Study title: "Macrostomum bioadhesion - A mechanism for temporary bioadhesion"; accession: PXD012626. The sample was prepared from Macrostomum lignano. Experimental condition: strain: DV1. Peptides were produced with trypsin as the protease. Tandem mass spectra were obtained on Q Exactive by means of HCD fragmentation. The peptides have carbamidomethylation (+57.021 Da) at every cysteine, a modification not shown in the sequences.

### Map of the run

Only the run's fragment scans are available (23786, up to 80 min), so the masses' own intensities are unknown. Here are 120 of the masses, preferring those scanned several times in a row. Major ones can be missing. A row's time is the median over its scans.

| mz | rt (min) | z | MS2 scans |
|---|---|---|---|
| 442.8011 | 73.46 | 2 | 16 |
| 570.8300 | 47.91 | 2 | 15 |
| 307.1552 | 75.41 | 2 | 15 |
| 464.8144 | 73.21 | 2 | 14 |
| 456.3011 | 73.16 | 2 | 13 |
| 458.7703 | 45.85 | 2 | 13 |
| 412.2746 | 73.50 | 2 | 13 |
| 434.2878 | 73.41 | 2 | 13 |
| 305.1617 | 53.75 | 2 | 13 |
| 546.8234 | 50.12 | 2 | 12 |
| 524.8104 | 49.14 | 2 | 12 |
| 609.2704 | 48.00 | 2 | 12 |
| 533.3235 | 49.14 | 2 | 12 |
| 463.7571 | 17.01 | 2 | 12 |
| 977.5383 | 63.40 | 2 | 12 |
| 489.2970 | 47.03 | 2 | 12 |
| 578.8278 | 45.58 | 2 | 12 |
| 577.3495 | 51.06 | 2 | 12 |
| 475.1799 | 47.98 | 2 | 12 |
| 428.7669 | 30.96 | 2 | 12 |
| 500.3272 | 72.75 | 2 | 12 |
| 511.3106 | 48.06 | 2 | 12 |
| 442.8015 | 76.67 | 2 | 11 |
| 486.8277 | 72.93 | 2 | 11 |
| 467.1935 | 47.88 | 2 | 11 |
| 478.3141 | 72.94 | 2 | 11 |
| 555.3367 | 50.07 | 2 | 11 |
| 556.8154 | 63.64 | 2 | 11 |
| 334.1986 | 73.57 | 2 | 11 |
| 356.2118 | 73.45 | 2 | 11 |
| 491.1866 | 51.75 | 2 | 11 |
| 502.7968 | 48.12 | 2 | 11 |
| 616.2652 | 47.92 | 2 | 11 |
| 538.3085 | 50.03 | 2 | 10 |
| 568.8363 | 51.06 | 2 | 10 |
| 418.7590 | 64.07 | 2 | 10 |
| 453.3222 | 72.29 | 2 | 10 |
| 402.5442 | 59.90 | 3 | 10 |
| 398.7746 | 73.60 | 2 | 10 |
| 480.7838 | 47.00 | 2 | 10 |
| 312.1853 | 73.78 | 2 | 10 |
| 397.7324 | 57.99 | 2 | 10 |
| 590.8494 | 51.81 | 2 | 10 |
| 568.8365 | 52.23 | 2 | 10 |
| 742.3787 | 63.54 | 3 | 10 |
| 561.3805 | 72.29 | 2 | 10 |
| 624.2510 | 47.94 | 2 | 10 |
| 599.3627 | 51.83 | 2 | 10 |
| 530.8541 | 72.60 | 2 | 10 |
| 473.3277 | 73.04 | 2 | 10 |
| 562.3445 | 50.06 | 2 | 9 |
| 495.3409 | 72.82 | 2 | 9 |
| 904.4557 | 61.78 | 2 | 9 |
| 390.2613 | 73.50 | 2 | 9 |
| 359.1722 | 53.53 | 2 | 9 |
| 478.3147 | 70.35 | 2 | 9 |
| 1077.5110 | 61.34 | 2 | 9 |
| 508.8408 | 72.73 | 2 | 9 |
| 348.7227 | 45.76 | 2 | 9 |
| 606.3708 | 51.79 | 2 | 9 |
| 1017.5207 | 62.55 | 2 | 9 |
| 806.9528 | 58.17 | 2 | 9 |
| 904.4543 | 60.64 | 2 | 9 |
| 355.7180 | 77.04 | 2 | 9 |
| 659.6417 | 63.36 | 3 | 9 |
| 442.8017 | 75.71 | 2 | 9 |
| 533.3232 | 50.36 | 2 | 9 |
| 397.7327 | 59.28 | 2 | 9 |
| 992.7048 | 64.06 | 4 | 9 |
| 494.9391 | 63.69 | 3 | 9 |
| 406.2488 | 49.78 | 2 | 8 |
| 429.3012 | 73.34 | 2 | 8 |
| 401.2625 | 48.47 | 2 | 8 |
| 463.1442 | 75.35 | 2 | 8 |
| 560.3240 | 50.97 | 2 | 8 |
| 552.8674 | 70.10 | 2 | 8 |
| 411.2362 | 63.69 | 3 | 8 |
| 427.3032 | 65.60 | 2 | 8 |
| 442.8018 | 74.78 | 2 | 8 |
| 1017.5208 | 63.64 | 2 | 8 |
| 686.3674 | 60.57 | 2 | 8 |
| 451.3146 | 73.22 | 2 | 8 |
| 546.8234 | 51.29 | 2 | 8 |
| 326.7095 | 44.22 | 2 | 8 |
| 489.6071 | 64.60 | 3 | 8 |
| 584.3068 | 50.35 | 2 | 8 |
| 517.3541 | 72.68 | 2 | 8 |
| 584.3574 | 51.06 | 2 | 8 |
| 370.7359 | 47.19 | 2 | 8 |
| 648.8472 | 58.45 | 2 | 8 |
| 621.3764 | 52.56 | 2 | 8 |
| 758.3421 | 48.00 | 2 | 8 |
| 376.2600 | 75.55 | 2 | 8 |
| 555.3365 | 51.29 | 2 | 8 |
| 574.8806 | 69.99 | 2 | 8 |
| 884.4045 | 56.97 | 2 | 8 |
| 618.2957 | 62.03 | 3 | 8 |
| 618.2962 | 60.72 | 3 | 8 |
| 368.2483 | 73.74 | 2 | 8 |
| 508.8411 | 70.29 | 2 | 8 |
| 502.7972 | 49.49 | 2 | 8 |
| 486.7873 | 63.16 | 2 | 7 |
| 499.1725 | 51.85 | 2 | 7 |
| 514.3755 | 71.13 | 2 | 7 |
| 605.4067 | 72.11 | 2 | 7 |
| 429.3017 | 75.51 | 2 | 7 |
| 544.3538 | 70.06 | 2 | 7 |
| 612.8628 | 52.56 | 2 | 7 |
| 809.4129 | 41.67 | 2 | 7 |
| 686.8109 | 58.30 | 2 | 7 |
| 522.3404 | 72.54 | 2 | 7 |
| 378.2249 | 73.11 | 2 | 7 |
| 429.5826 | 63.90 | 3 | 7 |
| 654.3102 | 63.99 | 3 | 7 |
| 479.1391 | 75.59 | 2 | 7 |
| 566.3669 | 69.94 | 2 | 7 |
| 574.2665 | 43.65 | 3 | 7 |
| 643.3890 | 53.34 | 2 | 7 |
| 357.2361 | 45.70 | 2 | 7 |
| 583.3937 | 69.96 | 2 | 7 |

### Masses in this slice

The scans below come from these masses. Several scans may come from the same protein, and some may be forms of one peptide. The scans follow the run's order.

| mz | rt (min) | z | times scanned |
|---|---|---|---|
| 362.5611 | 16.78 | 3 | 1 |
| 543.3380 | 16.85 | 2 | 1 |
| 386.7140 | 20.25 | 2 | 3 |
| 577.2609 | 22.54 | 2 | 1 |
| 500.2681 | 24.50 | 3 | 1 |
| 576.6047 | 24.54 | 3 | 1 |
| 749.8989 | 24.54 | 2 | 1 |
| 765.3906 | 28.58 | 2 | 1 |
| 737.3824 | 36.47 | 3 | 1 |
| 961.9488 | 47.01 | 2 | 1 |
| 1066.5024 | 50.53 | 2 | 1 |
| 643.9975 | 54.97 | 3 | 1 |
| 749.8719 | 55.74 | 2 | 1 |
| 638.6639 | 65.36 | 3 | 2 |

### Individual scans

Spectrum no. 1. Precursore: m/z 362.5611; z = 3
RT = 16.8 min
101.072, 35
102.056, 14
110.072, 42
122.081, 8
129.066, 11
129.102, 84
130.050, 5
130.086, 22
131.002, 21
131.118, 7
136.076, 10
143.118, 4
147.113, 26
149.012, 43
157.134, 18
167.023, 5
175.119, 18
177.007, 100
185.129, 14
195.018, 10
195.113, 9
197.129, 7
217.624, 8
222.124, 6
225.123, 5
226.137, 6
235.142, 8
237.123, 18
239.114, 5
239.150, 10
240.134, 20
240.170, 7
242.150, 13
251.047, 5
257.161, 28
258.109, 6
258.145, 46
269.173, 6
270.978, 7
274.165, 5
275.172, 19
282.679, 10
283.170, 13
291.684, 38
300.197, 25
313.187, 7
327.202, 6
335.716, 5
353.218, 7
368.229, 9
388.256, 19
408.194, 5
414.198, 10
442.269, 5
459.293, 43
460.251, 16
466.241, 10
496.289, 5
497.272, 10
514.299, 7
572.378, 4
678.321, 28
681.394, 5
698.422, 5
Top hit: KKQEIALQK
Confidence: confident, 99%
Peak assignments: [(101.072, "imm. Q"), (102.056, "imm. E"), (129.102, "b(2)^2+"), (130.086, "y(1)-NH3"), (147.113, "y(1)"), (240.170, "b(2)-NH3"), (257.161, "y(2)-H2O"), (258.145, "y(2)-NH3"), (275.172, "y(2)"), (313.187, "internal ALQ"), (368.229, "b(3)-NH3"), (388.256, "y(3)"), (442.269, "y(4)-NH3"), (459.293, "y(4)"), (496.289, "b(4)-H2O"), (497.272, "b(4)-NH3"), (514.299, "b(4)"), (572.378, "y(5)"), (681.394, "b(6)-NH3"), (698.422, "b(6)")]

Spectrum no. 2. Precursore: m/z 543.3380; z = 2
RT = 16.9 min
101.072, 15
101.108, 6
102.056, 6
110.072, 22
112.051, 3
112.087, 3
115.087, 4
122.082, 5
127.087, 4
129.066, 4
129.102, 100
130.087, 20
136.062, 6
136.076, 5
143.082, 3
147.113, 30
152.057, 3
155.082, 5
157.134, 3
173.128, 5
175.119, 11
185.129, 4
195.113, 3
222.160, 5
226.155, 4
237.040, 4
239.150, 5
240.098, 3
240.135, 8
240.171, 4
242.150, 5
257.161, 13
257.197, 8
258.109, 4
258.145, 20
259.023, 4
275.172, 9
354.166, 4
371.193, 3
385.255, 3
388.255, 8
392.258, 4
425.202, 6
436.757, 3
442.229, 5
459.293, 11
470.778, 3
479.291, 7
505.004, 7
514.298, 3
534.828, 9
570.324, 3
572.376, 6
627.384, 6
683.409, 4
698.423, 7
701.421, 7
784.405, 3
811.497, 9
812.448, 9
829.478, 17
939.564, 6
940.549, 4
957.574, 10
Same neutral mass as scan 1, at another charge and at about the same time. The peaks in common include that scan's b(4), b(6), y(1), y(2), y(3), y(4) and y(5).
Top hit: KKQEIALQK
Confidence: confident, 99%
Peak assignments: [(101.072, "imm. Q"), (101.108, "a(1)"), (102.056, "imm. E"), (129.102, "y(1)-H2O"), (130.087, "y(1)-NH3"), (147.113, "y(1)"), (157.134, "internal IA-CO"), (185.129, "internal IA"), (240.098, "internal QE-H2O"), (240.171, "b(2)-NH3"), (242.150, "internal LQ"), (257.161, "y(2)-H2O"), (257.197, "b(2)"), (258.109, "internal QE"), (258.145, "y(2)-NH3"), (275.172, "y(2)"), (371.193, "internal QEI"), (385.255, "b(3)"), (388.255, "y(3)"), (442.229, "internal QEIA"), (459.293, "y(4)"), (470.778, "y(8)-NH3^2+"), (479.291, "y(8)^2+"), (514.298, "b(4)"), (534.828, "precursor-NH3^2+"), (572.376, "y(5)"), (627.384, "b(5)"), (683.409, "y(6)-H2O"), (698.423, "b(6)"), (701.421, "y(6)"), (811.497, "b(7)"), (812.448, "y(7)-NH3"), (829.478, "y(7)"), (939.564, "b(8)"), (940.549, "y(8)-NH3"), (957.574, "y(8)")]

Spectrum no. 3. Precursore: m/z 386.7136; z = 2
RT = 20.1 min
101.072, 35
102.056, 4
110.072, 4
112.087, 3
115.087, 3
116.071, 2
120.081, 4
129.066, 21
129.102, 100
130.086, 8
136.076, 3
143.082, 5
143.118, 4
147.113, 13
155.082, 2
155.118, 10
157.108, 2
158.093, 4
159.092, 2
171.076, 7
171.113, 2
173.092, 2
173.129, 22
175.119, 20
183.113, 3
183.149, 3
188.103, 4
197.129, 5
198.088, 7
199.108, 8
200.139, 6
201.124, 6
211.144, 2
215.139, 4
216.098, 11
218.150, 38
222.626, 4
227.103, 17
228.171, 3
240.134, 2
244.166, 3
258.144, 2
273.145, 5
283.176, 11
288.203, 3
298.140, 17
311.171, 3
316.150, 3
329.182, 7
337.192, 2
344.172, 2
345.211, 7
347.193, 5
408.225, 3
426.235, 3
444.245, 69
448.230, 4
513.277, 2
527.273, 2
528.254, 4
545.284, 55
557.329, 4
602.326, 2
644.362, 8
Top hit: GASIPEAK
Confidence: fairly confident, 95%
Peak assignments: [(101.072, "a(2)"), (102.056, "imm. E"), (129.066, "b(2)"), (129.102, "y(1)-H2O"), (130.086, "y(1)-NH3"), (147.113, "y(1)"), (188.103, "a(3)"), (198.088, "b(3)-H2O"), (200.139, "y(2)-H2O"), (201.124, "y(2)-NH3"), (216.098, "b(3)"), (218.150, "y(2)"), (222.626, "y(4)^2+"), (298.140, "internal PEA"), (311.171, "b(4)-H2O"), (329.182, "b(4)"), (347.193, "y(3)"), (408.225, "b(5)-H2O"), (426.235, "b(5)"), (444.245, "y(4)"), (557.329, "y(5)"), (644.362, "y(6)")]

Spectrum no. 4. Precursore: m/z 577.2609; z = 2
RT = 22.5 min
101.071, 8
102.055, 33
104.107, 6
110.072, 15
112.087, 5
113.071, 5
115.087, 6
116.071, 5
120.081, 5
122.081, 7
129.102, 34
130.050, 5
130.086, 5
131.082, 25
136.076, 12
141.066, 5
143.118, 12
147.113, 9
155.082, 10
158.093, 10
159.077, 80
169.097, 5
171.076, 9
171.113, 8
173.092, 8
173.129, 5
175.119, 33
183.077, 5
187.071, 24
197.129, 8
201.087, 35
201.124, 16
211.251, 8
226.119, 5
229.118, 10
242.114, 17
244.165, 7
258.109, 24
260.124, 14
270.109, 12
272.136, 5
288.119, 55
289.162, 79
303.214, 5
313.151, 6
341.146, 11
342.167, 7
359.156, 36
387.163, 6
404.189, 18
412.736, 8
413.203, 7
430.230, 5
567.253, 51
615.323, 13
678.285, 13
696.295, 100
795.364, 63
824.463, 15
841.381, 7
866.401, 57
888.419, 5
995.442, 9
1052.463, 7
Top hit: TGEAVEYDGGR
Confidence: confident, 99%
Peak assignments: [(102.055, "imm. E"), (112.087, "imm. R-NH3"), (131.082, "a(2)"), (136.076, "imm. Y"), (141.066, "b(2)-H2O"), (143.118, "internal AV-CO"), (158.093, "y(1)-NH3"), (159.077, "b(2)"), (171.113, "internal AV"), (173.092, "internal EA-CO"), (175.119, "y(1)"), (183.077, "internal EA-H2O"), (187.071, "internal GE"), (201.087, "internal EA"), (201.124, "internal VE-CO"), (229.118, "internal VE"), (258.109, "internal GEA"), (260.124, "a(3)"), (270.109, "b(3)-H2O"), (272.136, "y(3)-NH3"), (288.119, "b(3)"), (289.162, "y(3)"), (341.146, "b(4)-H2O"), (359.156, "b(4)"), (387.163, "y(4)-NH3"), (404.189, "y(4)"), (567.253, "y(5)"), (678.285, "y(6)-H2O"), (696.295, "y(6)"), (795.364, "y(7)"), (866.401, "y(8)"), (995.442, "y(9)"), (1052.463, "y(10)")]

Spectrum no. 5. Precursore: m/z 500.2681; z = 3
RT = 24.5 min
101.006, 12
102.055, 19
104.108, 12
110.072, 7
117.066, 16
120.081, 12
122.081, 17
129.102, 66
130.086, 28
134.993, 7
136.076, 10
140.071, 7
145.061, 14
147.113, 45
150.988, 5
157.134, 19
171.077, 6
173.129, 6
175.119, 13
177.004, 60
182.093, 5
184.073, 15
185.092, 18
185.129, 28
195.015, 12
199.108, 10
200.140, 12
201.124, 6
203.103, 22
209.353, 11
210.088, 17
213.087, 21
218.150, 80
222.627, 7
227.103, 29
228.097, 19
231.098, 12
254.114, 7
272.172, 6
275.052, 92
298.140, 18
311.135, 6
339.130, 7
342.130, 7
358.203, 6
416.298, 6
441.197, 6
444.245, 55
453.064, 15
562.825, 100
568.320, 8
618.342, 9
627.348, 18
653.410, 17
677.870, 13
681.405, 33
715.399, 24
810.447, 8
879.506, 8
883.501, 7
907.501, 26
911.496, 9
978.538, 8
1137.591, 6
Relative to scan 3, the neutral mass is about 726.37 Da heavier. Shared peaks include scan 3's y(1), y(2), y(4) and y(4)^2+.
Top hit: GSTEPVRGASIPEAK
Confidence: confident, 99%
Peak assignments: [(102.055, "imm. E"), (117.066, "a(2)"), (129.102, "y(1)-H2O"), (130.086, "y(1)-NH3"), (145.061, "b(2)"), (147.113, "y(1)"), (200.140, "y(2)-H2O"), (201.124, "y(2)-NH3"), (218.150, "y(2)"), (222.627, "y(4)^2+"), (228.097, "b(3)-H2O"), (298.140, "internal PEA"), (358.203, "y(7)^2+"), (444.245, "y(4)"), (562.825, "y(11)^2+"), (568.320, "internal PVRGAS"), (618.342, "y(12)-H2O^2+"), (627.348, "y(12)^2+"), (677.870, "y(13)^2+"), (715.399, "y(7)"), (911.496, "y(9)-NH3")]

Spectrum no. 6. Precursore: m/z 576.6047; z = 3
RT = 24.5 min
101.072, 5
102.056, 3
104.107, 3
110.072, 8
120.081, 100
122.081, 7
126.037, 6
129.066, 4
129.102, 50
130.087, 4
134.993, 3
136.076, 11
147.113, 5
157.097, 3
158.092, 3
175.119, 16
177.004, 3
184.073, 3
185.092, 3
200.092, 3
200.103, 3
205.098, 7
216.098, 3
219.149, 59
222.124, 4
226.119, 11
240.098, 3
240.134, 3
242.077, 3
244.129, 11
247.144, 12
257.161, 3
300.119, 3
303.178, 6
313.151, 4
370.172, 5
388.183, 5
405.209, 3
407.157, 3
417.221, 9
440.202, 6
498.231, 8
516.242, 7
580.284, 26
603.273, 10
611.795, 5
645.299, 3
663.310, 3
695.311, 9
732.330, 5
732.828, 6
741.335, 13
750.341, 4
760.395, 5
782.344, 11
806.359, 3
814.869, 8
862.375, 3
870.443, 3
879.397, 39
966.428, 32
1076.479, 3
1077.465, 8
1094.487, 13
Top hit: VFGSDKQSPSDYNGAR
Confidence: confident, 99%
Peak assignments: [(101.072, "imm. Q"), (120.081, "imm. F"), (129.066, "internal GA"), (136.076, "imm. Y"), (157.097, "internal SP-CO"), (158.092, "y(1)-NH3"), (175.119, "y(1)"), (185.092, "internal SP"), (205.098, "internal FG"), (216.098, "internal QS"), (219.149, "a(2)"), (244.129, "internal DK"), (247.144, "b(2)"), (257.161, "internal KQ"), (300.119, "internal PSD"), (303.178, "y(3)"), (313.151, "internal QSP"), (388.183, "internal GSDK"), (407.157, "internal FGSD"), (417.221, "y(4)"), (440.202, "y(8)^2+"), (580.284, "y(5)"), (611.795, "y(11)^2+"), (695.311, "y(6)"), (732.330, "y(14)-H2O^2+"), (732.828, "b(14)-H2O^2+"), (741.335, "y(14)^2+"), (782.344, "y(7)"), (806.359, "y(15)-NH3^2+"), (814.869, "y(15)^2+"), (862.375, "y(8)-NH3"), (879.397, "y(8)"), (966.428, "y(9)"), (1076.479, "y(10)-H2O"), (1077.465, "y(10)-NH3"), (1094.487, "y(10)")]

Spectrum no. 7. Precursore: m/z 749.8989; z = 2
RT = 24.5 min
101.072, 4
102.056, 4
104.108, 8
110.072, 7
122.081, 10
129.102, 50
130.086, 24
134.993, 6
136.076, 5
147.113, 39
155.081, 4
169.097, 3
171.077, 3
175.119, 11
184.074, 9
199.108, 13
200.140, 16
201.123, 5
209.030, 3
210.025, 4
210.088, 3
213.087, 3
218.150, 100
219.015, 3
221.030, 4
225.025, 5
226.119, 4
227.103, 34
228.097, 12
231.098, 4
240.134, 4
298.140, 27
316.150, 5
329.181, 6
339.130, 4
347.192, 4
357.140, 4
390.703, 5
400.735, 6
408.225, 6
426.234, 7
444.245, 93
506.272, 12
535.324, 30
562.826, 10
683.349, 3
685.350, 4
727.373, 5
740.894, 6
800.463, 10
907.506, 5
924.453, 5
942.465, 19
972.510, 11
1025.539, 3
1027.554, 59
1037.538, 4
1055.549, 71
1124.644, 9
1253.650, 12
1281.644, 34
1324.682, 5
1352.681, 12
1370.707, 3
Same neutral mass as scan 5, at another charge and at about the same time. Recurring here: that scan's y(1), y(2), y(4) and y(11)^2+.
Top hit: GSTEPVRGASIPEAK
Confidence: confident, 98%
Peak assignments: [(102.056, "imm. E"), (129.102, "y(1)-H2O"), (130.086, "y(1)-NH3"), (147.113, "y(1)"), (199.108, "internal EP-CO"), (200.140, "y(2)-H2O"), (201.123, "y(2)-NH3"), (213.087, "internal TE-H2O"), (218.150, "y(2)"), (227.103, "internal EP"), (228.097, "b(3)-H2O"), (231.098, "internal TE"), (298.140, "internal PEA"), (329.181, "y(3)-H2O"), (347.192, "y(3)"), (357.140, "b(4)-H2O"), (426.234, "y(4)-H2O"), (444.245, "y(4)"), (562.826, "y(11)^2+"), (727.373, "b(7)"), (740.894, "precursor-H2O^2+"), (924.453, "b(10)-H2O"), (942.465, "b(10)"), (1027.554, "a(11)"), (1037.538, "b(11)-H2O"), (1055.549, "b(11)"), (1124.644, "y(11)"), (1253.650, "a(13)"), (1281.644, "b(13)"), (1324.682, "a(14)"), (1352.681, "b(14)")]

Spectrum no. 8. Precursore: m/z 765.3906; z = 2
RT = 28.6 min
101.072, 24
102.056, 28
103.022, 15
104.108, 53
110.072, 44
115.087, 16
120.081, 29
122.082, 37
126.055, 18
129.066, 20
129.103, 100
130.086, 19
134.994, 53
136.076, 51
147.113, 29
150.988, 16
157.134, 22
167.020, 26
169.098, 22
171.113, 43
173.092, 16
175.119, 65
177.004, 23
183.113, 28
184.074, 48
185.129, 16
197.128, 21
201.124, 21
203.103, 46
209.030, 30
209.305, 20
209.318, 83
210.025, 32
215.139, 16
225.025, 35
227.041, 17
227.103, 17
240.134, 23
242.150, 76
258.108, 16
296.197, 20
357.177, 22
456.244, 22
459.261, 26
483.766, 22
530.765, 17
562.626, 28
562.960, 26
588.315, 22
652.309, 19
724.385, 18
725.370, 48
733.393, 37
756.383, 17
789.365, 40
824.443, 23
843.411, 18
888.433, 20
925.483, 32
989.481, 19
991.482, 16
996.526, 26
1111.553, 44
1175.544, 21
Top hit: LGALDATVHTSM(ox)AAR
Confidence: confident, 99%
Peak assignments: [(110.072, "imm. H"), (171.113, "b(2)"), (175.119, "y(1)"), (242.150, "b(3)"), (530.765, "y(10)^2+"), (652.309, "y(6)"), (725.370, "y(7)-CH4SO"), (733.393, "precursor-CH4SO^2+"), (756.383, "precursor-H2O^2+"), (789.365, "y(7)"), (824.443, "y(8)-CH4SO"), (888.433, "y(8)"), (925.483, "y(9)-CH4SO"), (989.481, "y(9)"), (996.526, "y(10)-CH4SO"), (1111.553, "y(11)-CH4SO"), (1175.544, "y(11)")]

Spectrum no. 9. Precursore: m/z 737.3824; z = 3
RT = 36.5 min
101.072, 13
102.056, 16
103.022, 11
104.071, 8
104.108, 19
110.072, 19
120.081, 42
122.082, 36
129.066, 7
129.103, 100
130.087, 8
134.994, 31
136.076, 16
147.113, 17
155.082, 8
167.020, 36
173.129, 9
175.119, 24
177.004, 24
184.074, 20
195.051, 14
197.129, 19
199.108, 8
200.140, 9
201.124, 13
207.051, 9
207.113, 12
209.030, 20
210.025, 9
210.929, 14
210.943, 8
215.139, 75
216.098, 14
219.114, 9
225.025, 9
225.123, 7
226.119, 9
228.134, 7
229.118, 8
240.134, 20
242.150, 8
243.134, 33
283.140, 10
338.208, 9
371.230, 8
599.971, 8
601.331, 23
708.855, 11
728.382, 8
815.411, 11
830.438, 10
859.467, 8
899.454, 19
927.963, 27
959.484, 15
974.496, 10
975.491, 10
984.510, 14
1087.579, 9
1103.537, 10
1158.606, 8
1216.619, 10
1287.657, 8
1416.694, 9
Top hit: EILGPANVEEAKETQPESLR
Confidence: confident, 99%
Peak assignments: [(101.072, "imm. Q"), (102.056, "a(1)"), (175.119, "y(1)"), (215.139, "a(2)"), (225.123, "b(2)-H2O"), (226.119, "internal GPA"), (243.134, "b(2)"), (283.140, "internal PAN"), (338.208, "b(3)-H2O"), (601.331, "y(5)"), (708.855, "y(12)^2+"), (815.411, "y(14)^2+"), (830.438, "y(7)"), (899.454, "y(16)^2+"), (927.963, "y(17)^2+"), (959.484, "y(8)"), (975.491, "y(18)-H2O^2+"), (984.510, "y(18)^2+"), (1087.579, "y(9)"), (1158.606, "y(10)"), (1287.657, "y(11)"), (1416.694, "y(12)")]

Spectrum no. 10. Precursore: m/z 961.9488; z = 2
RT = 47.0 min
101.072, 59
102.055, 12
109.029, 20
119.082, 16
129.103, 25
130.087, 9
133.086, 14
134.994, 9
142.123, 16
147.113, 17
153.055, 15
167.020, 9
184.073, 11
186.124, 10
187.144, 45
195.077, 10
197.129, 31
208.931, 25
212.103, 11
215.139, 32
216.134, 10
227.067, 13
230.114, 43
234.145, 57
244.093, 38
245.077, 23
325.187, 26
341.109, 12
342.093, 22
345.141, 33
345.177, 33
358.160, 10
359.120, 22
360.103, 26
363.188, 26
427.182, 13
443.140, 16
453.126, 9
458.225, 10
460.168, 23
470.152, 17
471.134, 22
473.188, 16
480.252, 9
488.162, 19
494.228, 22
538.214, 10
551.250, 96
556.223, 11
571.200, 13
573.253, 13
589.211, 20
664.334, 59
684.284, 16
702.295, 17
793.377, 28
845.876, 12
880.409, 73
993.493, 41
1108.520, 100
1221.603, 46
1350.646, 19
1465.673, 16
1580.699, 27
Top hit: ITQDDEIDLSELGMESK
Confidence: confident, 99%
Peak assignments: [(101.072, "imm. Q"), (102.055, "imm. E"), (129.103, "y(1)-H2O"), (130.087, "y(1)-NH3"), (147.113, "y(1)"), (187.144, "a(2)"), (197.129, "b(2)-H2O"), (212.103, "internal TQ-H2O"), (215.139, "b(2)"), (216.134, "y(2)-H2O"), (227.067, "internal DE-H2O"), (230.114, "internal TQ"), (234.145, "y(2)"), (244.093, "internal QD"), (245.077, "internal DE"), (325.187, "b(3)-H2O"), (342.093, "internal DDE-H2O"), (345.141, "internal TQD"), (345.177, "y(3)-H2O"), (358.160, "internal DEI"), (359.120, "internal QDD"), (360.103, "internal DDE"), (363.188, "y(3)"), (458.225, "b(4)"), (460.168, "internal TQDD"), (473.188, "internal DDEI"), (488.162, "internal QDDE"), (494.228, "y(4)"), (551.250, "y(5)"), (556.223, "b(5)-NH3"), (573.253, "b(5)"), (664.334, "y(6)"), (684.284, "b(6)-H2O"), (702.295, "b(6)"), (793.377, "y(7)"), (845.876, "y(15)-H2O^2+"), (880.409, "y(8)"), (993.493, "y(9)"), (1108.520, "y(10)"), (1221.603, "y(11)"), (1350.646, "y(12)"), (1465.673, "y(13)"), (1580.699, "y(14)")]

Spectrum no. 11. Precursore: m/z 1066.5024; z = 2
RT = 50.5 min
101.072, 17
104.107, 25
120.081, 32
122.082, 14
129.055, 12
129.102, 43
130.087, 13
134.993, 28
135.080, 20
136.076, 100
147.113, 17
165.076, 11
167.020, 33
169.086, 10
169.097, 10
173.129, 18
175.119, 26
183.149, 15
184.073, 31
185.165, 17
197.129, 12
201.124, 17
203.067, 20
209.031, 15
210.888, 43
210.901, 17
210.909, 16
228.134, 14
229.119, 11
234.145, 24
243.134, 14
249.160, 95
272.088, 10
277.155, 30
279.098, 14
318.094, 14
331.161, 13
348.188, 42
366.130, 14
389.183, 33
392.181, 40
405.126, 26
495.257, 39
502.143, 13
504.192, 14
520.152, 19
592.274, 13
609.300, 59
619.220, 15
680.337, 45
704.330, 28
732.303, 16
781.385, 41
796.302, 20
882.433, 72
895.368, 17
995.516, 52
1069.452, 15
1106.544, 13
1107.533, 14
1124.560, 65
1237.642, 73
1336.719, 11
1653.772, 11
Top hit: LYDSSDDVIELTTANFNSK
Confidence: confident, 99%
Peak assignments: [(120.081, "imm. F"), (129.102, "y(1)-H2O"), (130.087, "y(1)-NH3"), (136.076, "imm. Y"), (147.113, "y(1)"), (203.067, "internal DS"), (234.145, "y(2)"), (243.134, "internal IE"), (249.160, "a(2)"), (277.155, "b(2)"), (279.098, "internal YD"), (318.094, "internal SDD"), (331.161, "y(3)-NH3"), (348.188, "y(3)"), (366.130, "internal YDS"), (392.181, "b(3)"), (405.126, "internal DSSD"), (495.257, "y(4)"), (592.274, "y(5)-NH3"), (609.300, "y(5)"), (680.337, "y(6)"), (781.385, "y(7)"), (796.302, "b(7)"), (882.433, "y(8)"), (895.368, "b(8)"), (995.516, "y(9)"), (1106.544, "y(10)-H2O"), (1107.533, "y(10)-NH3"), (1124.560, "y(10)"), (1237.642, "y(11)"), (1336.719, "y(12)")]

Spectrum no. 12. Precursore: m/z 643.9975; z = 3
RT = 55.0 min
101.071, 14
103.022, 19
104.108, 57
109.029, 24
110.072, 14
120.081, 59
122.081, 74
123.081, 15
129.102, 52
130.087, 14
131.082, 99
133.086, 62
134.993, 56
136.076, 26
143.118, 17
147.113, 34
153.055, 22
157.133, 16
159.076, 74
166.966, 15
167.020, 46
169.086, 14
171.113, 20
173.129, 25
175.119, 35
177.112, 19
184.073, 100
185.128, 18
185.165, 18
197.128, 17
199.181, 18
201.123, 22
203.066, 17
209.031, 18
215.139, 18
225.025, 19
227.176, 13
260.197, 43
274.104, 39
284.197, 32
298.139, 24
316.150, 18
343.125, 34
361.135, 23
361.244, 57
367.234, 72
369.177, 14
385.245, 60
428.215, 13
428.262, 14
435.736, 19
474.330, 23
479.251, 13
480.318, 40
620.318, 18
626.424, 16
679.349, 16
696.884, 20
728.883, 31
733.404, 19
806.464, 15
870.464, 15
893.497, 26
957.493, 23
Top hit: SADSIVDTALSHLQAM(ox)VR
Confidence: confident, 99%
Peak assignments: [(101.071, "imm. Q"), (110.072, "imm. H"), (131.082, "a(2)"), (159.076, "b(2)"), (175.119, "y(1)"), (274.104, "b(3)"), (298.139, "internal DSI-H2O"), (316.150, "internal DSI"), (343.125, "b(4)-H2O"), (361.135, "b(4)"), (428.262, "y(4)-CH4SO"), (435.736, "y(7)^2+"), (479.251, "y(8)^2+"), (620.318, "y(5)"), (679.349, "y(12)^2+"), (696.884, "y(13)-CH4SO^2+"), (728.883, "y(13)^2+"), (733.404, "y(6)"), (806.464, "y(7)-CH4SO"), (870.464, "y(7)"), (893.497, "y(8)-CH4SO"), (957.493, "y(8)")]

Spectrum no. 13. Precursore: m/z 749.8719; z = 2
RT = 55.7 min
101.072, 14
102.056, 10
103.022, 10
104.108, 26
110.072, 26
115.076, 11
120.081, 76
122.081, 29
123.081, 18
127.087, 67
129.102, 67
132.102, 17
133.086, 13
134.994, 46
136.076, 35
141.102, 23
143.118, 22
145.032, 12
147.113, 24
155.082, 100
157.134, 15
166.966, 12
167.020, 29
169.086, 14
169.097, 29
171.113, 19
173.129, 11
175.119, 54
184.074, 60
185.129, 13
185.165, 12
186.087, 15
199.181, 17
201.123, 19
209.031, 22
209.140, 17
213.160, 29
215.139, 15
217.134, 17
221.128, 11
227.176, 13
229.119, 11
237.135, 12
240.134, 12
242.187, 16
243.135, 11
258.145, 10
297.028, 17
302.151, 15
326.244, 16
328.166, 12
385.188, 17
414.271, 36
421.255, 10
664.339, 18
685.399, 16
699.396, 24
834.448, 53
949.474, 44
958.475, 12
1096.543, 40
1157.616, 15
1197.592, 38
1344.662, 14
Top hit: GPFTFDGINEFVR
Confidence: confident, 99%
Peak assignments: [(102.056, "imm. E"), (120.081, "imm. F"), (127.087, "a(2)"), (155.082, "b(2)"), (175.119, "y(1)"), (302.151, "b(3)"), (385.188, "b(4)-H2O"), (421.255, "y(3)"), (664.339, "y(5)"), (834.448, "y(7)"), (949.474, "y(8)"), (1096.543, "y(9)"), (1197.592, "y(10)"), (1344.662, "y(11)")]

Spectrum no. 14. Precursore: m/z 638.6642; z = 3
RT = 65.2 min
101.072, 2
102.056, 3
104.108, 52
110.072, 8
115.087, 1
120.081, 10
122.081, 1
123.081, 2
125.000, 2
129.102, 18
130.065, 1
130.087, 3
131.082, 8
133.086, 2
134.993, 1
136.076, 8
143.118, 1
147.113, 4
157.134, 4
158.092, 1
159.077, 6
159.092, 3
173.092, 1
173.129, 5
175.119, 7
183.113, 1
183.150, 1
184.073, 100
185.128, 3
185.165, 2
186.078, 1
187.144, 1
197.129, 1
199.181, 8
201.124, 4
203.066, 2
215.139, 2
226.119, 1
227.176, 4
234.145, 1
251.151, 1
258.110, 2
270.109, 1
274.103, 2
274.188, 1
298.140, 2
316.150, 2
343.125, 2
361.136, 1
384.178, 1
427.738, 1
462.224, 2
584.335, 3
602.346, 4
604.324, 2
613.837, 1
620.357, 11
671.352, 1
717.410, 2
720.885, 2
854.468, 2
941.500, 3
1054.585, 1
Relative to scan 12, the neutral mass is about 16.00 Da lighter. The peaks in common include scan 12's b(2), b(3), b(4) and y(1). Moved by the same mass, divided by the ion's charge: that scan's y(5) to 604.324, y(6) to 717.410, y(7) to 854.468, y(7)^2+ to 427.738, y(8) to 941.500.
Top hit: SADSIVDTALSHLQAMVR
Confidence: confident, 99%
Peak assignments: [(101.072, "imm. Q"), (110.072, "imm. H"), (131.082, "a(2)"), (158.092, "y(1)-NH3"), (159.077, "b(2)"), (175.119, "y(1)"), (274.103, "b(3)"), (274.188, "y(2)"), (343.125, "b(4)-H2O"), (361.136, "b(4)"), (427.738, "y(7)^2+"), (604.324, "y(5)"), (613.837, "y(11)^2+"), (671.352, "y(12)^2+"), (717.410, "y(6)"), (720.885, "y(13)^2+"), (854.468, "y(7)"), (941.500, "y(8)"), (1054.585, "y(9)")]

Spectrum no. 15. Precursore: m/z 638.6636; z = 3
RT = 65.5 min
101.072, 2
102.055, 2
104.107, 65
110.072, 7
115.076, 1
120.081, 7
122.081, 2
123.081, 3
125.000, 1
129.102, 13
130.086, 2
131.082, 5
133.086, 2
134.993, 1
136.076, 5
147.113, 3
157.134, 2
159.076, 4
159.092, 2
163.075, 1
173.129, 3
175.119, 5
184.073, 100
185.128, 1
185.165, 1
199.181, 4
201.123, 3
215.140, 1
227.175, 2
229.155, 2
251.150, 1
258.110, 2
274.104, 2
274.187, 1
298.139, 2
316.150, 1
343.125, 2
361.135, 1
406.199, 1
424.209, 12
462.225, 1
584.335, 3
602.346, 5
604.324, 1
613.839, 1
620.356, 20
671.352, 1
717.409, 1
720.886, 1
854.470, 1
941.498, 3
The same precursor as scan 14 and at about the same time. Shared peaks include scan 14's y(2), y(5), y(6), y(7), y(8), y(11)^2+, y(12)^2+ and y(13)^2+.
Top hit: SADSIVDTALSHLQAMVR
Confidence: fairly confident, 90%
Peak assignments: [(101.072, "imm. Q"), (110.072, "imm. H"), (131.082, "a(2)"), (159.076, "b(2)"), (175.119, "y(1)"), (274.104, "b(3)"), (274.187, "y(2)"), (343.125, "b(4)-H2O"), (361.135, "b(4)"), (604.324, "y(5)"), (613.839, "y(11)^2+"), (671.352, "y(12)^2+"), (717.409, "y(6)"), (720.886, "y(13)^2+"), (854.470, "y(7)"), (941.498, "y(8)")]

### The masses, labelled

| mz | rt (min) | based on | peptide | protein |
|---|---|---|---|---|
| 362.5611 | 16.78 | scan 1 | KKQEIALQK | Thioredoxin domain-containing protein (A0A267G270) |
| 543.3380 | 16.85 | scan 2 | KKQEIALQK | Thioredoxin domain-containing protein (A0A267G270) |
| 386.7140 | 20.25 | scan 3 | GASIPEAK | protein disulfide-isomerase (A0A267FNX4) |
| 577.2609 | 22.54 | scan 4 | TGEAVEYDGGR | protein disulfide-isomerase (A0A267FNX4) |
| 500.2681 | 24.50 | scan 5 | GSTEPVRGASIPEAK | protein disulfide-isomerase (A0A267FNX4) |
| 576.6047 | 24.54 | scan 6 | VFGSDKQSPSDYNGAR | protein disulfide-isomerase (A0A267FNX4) |
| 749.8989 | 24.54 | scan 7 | GSTEPVRGASIPEAK | protein disulfide-isomerase (A0A267FNX4) |
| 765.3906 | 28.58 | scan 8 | LGALDATVHTSM(ox)AAR | protein disulfide-isomerase (A0A267FNX4) |
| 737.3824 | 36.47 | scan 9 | EILGPANVEEAKETQPESLR | Thioredoxin domain-containing protein (A0A267G270) |
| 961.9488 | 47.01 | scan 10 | ITQDDEIDLSELGMESK | protein disulfide-isomerase (A0A267FNX4) |
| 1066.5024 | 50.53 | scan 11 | LYDSSDDVIELTTANFNSK | protein disulfide-isomerase (A0A267FNX4) |
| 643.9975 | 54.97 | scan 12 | SADSIVDTALSHLQAM(ox)VR | protein disulfide-isomerase (A0A267FNX4) |
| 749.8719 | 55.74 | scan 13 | GPFTFDGINEFVR | protein disulfide-isomerase (A0A267FNX4) |
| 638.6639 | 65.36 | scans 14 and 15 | SADSIVDTALSHLQAMVR | protein disulfide-isomerase (A0A267FNX4) |

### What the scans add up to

- Scans 1, 2 and 9: 2 peptides of Thioredoxin domain-containing protein (BOX15_Mlig025025g1, A0A267G270). These scans cover residues 4-12 and 246-265 of its 853 residues.
- Scans 3, 4, 5, 6, 7, 8, 10, 11, 12, 13, 14 and 15: 9 peptides of protein disulfide-isomerase (BOX15_Mlig030607g2, A0A267FNX4). These scans cover residues 59-77, 142-175, 247-261, 279-289, 408-420, 427-441 and 453-469 of its 472 residues.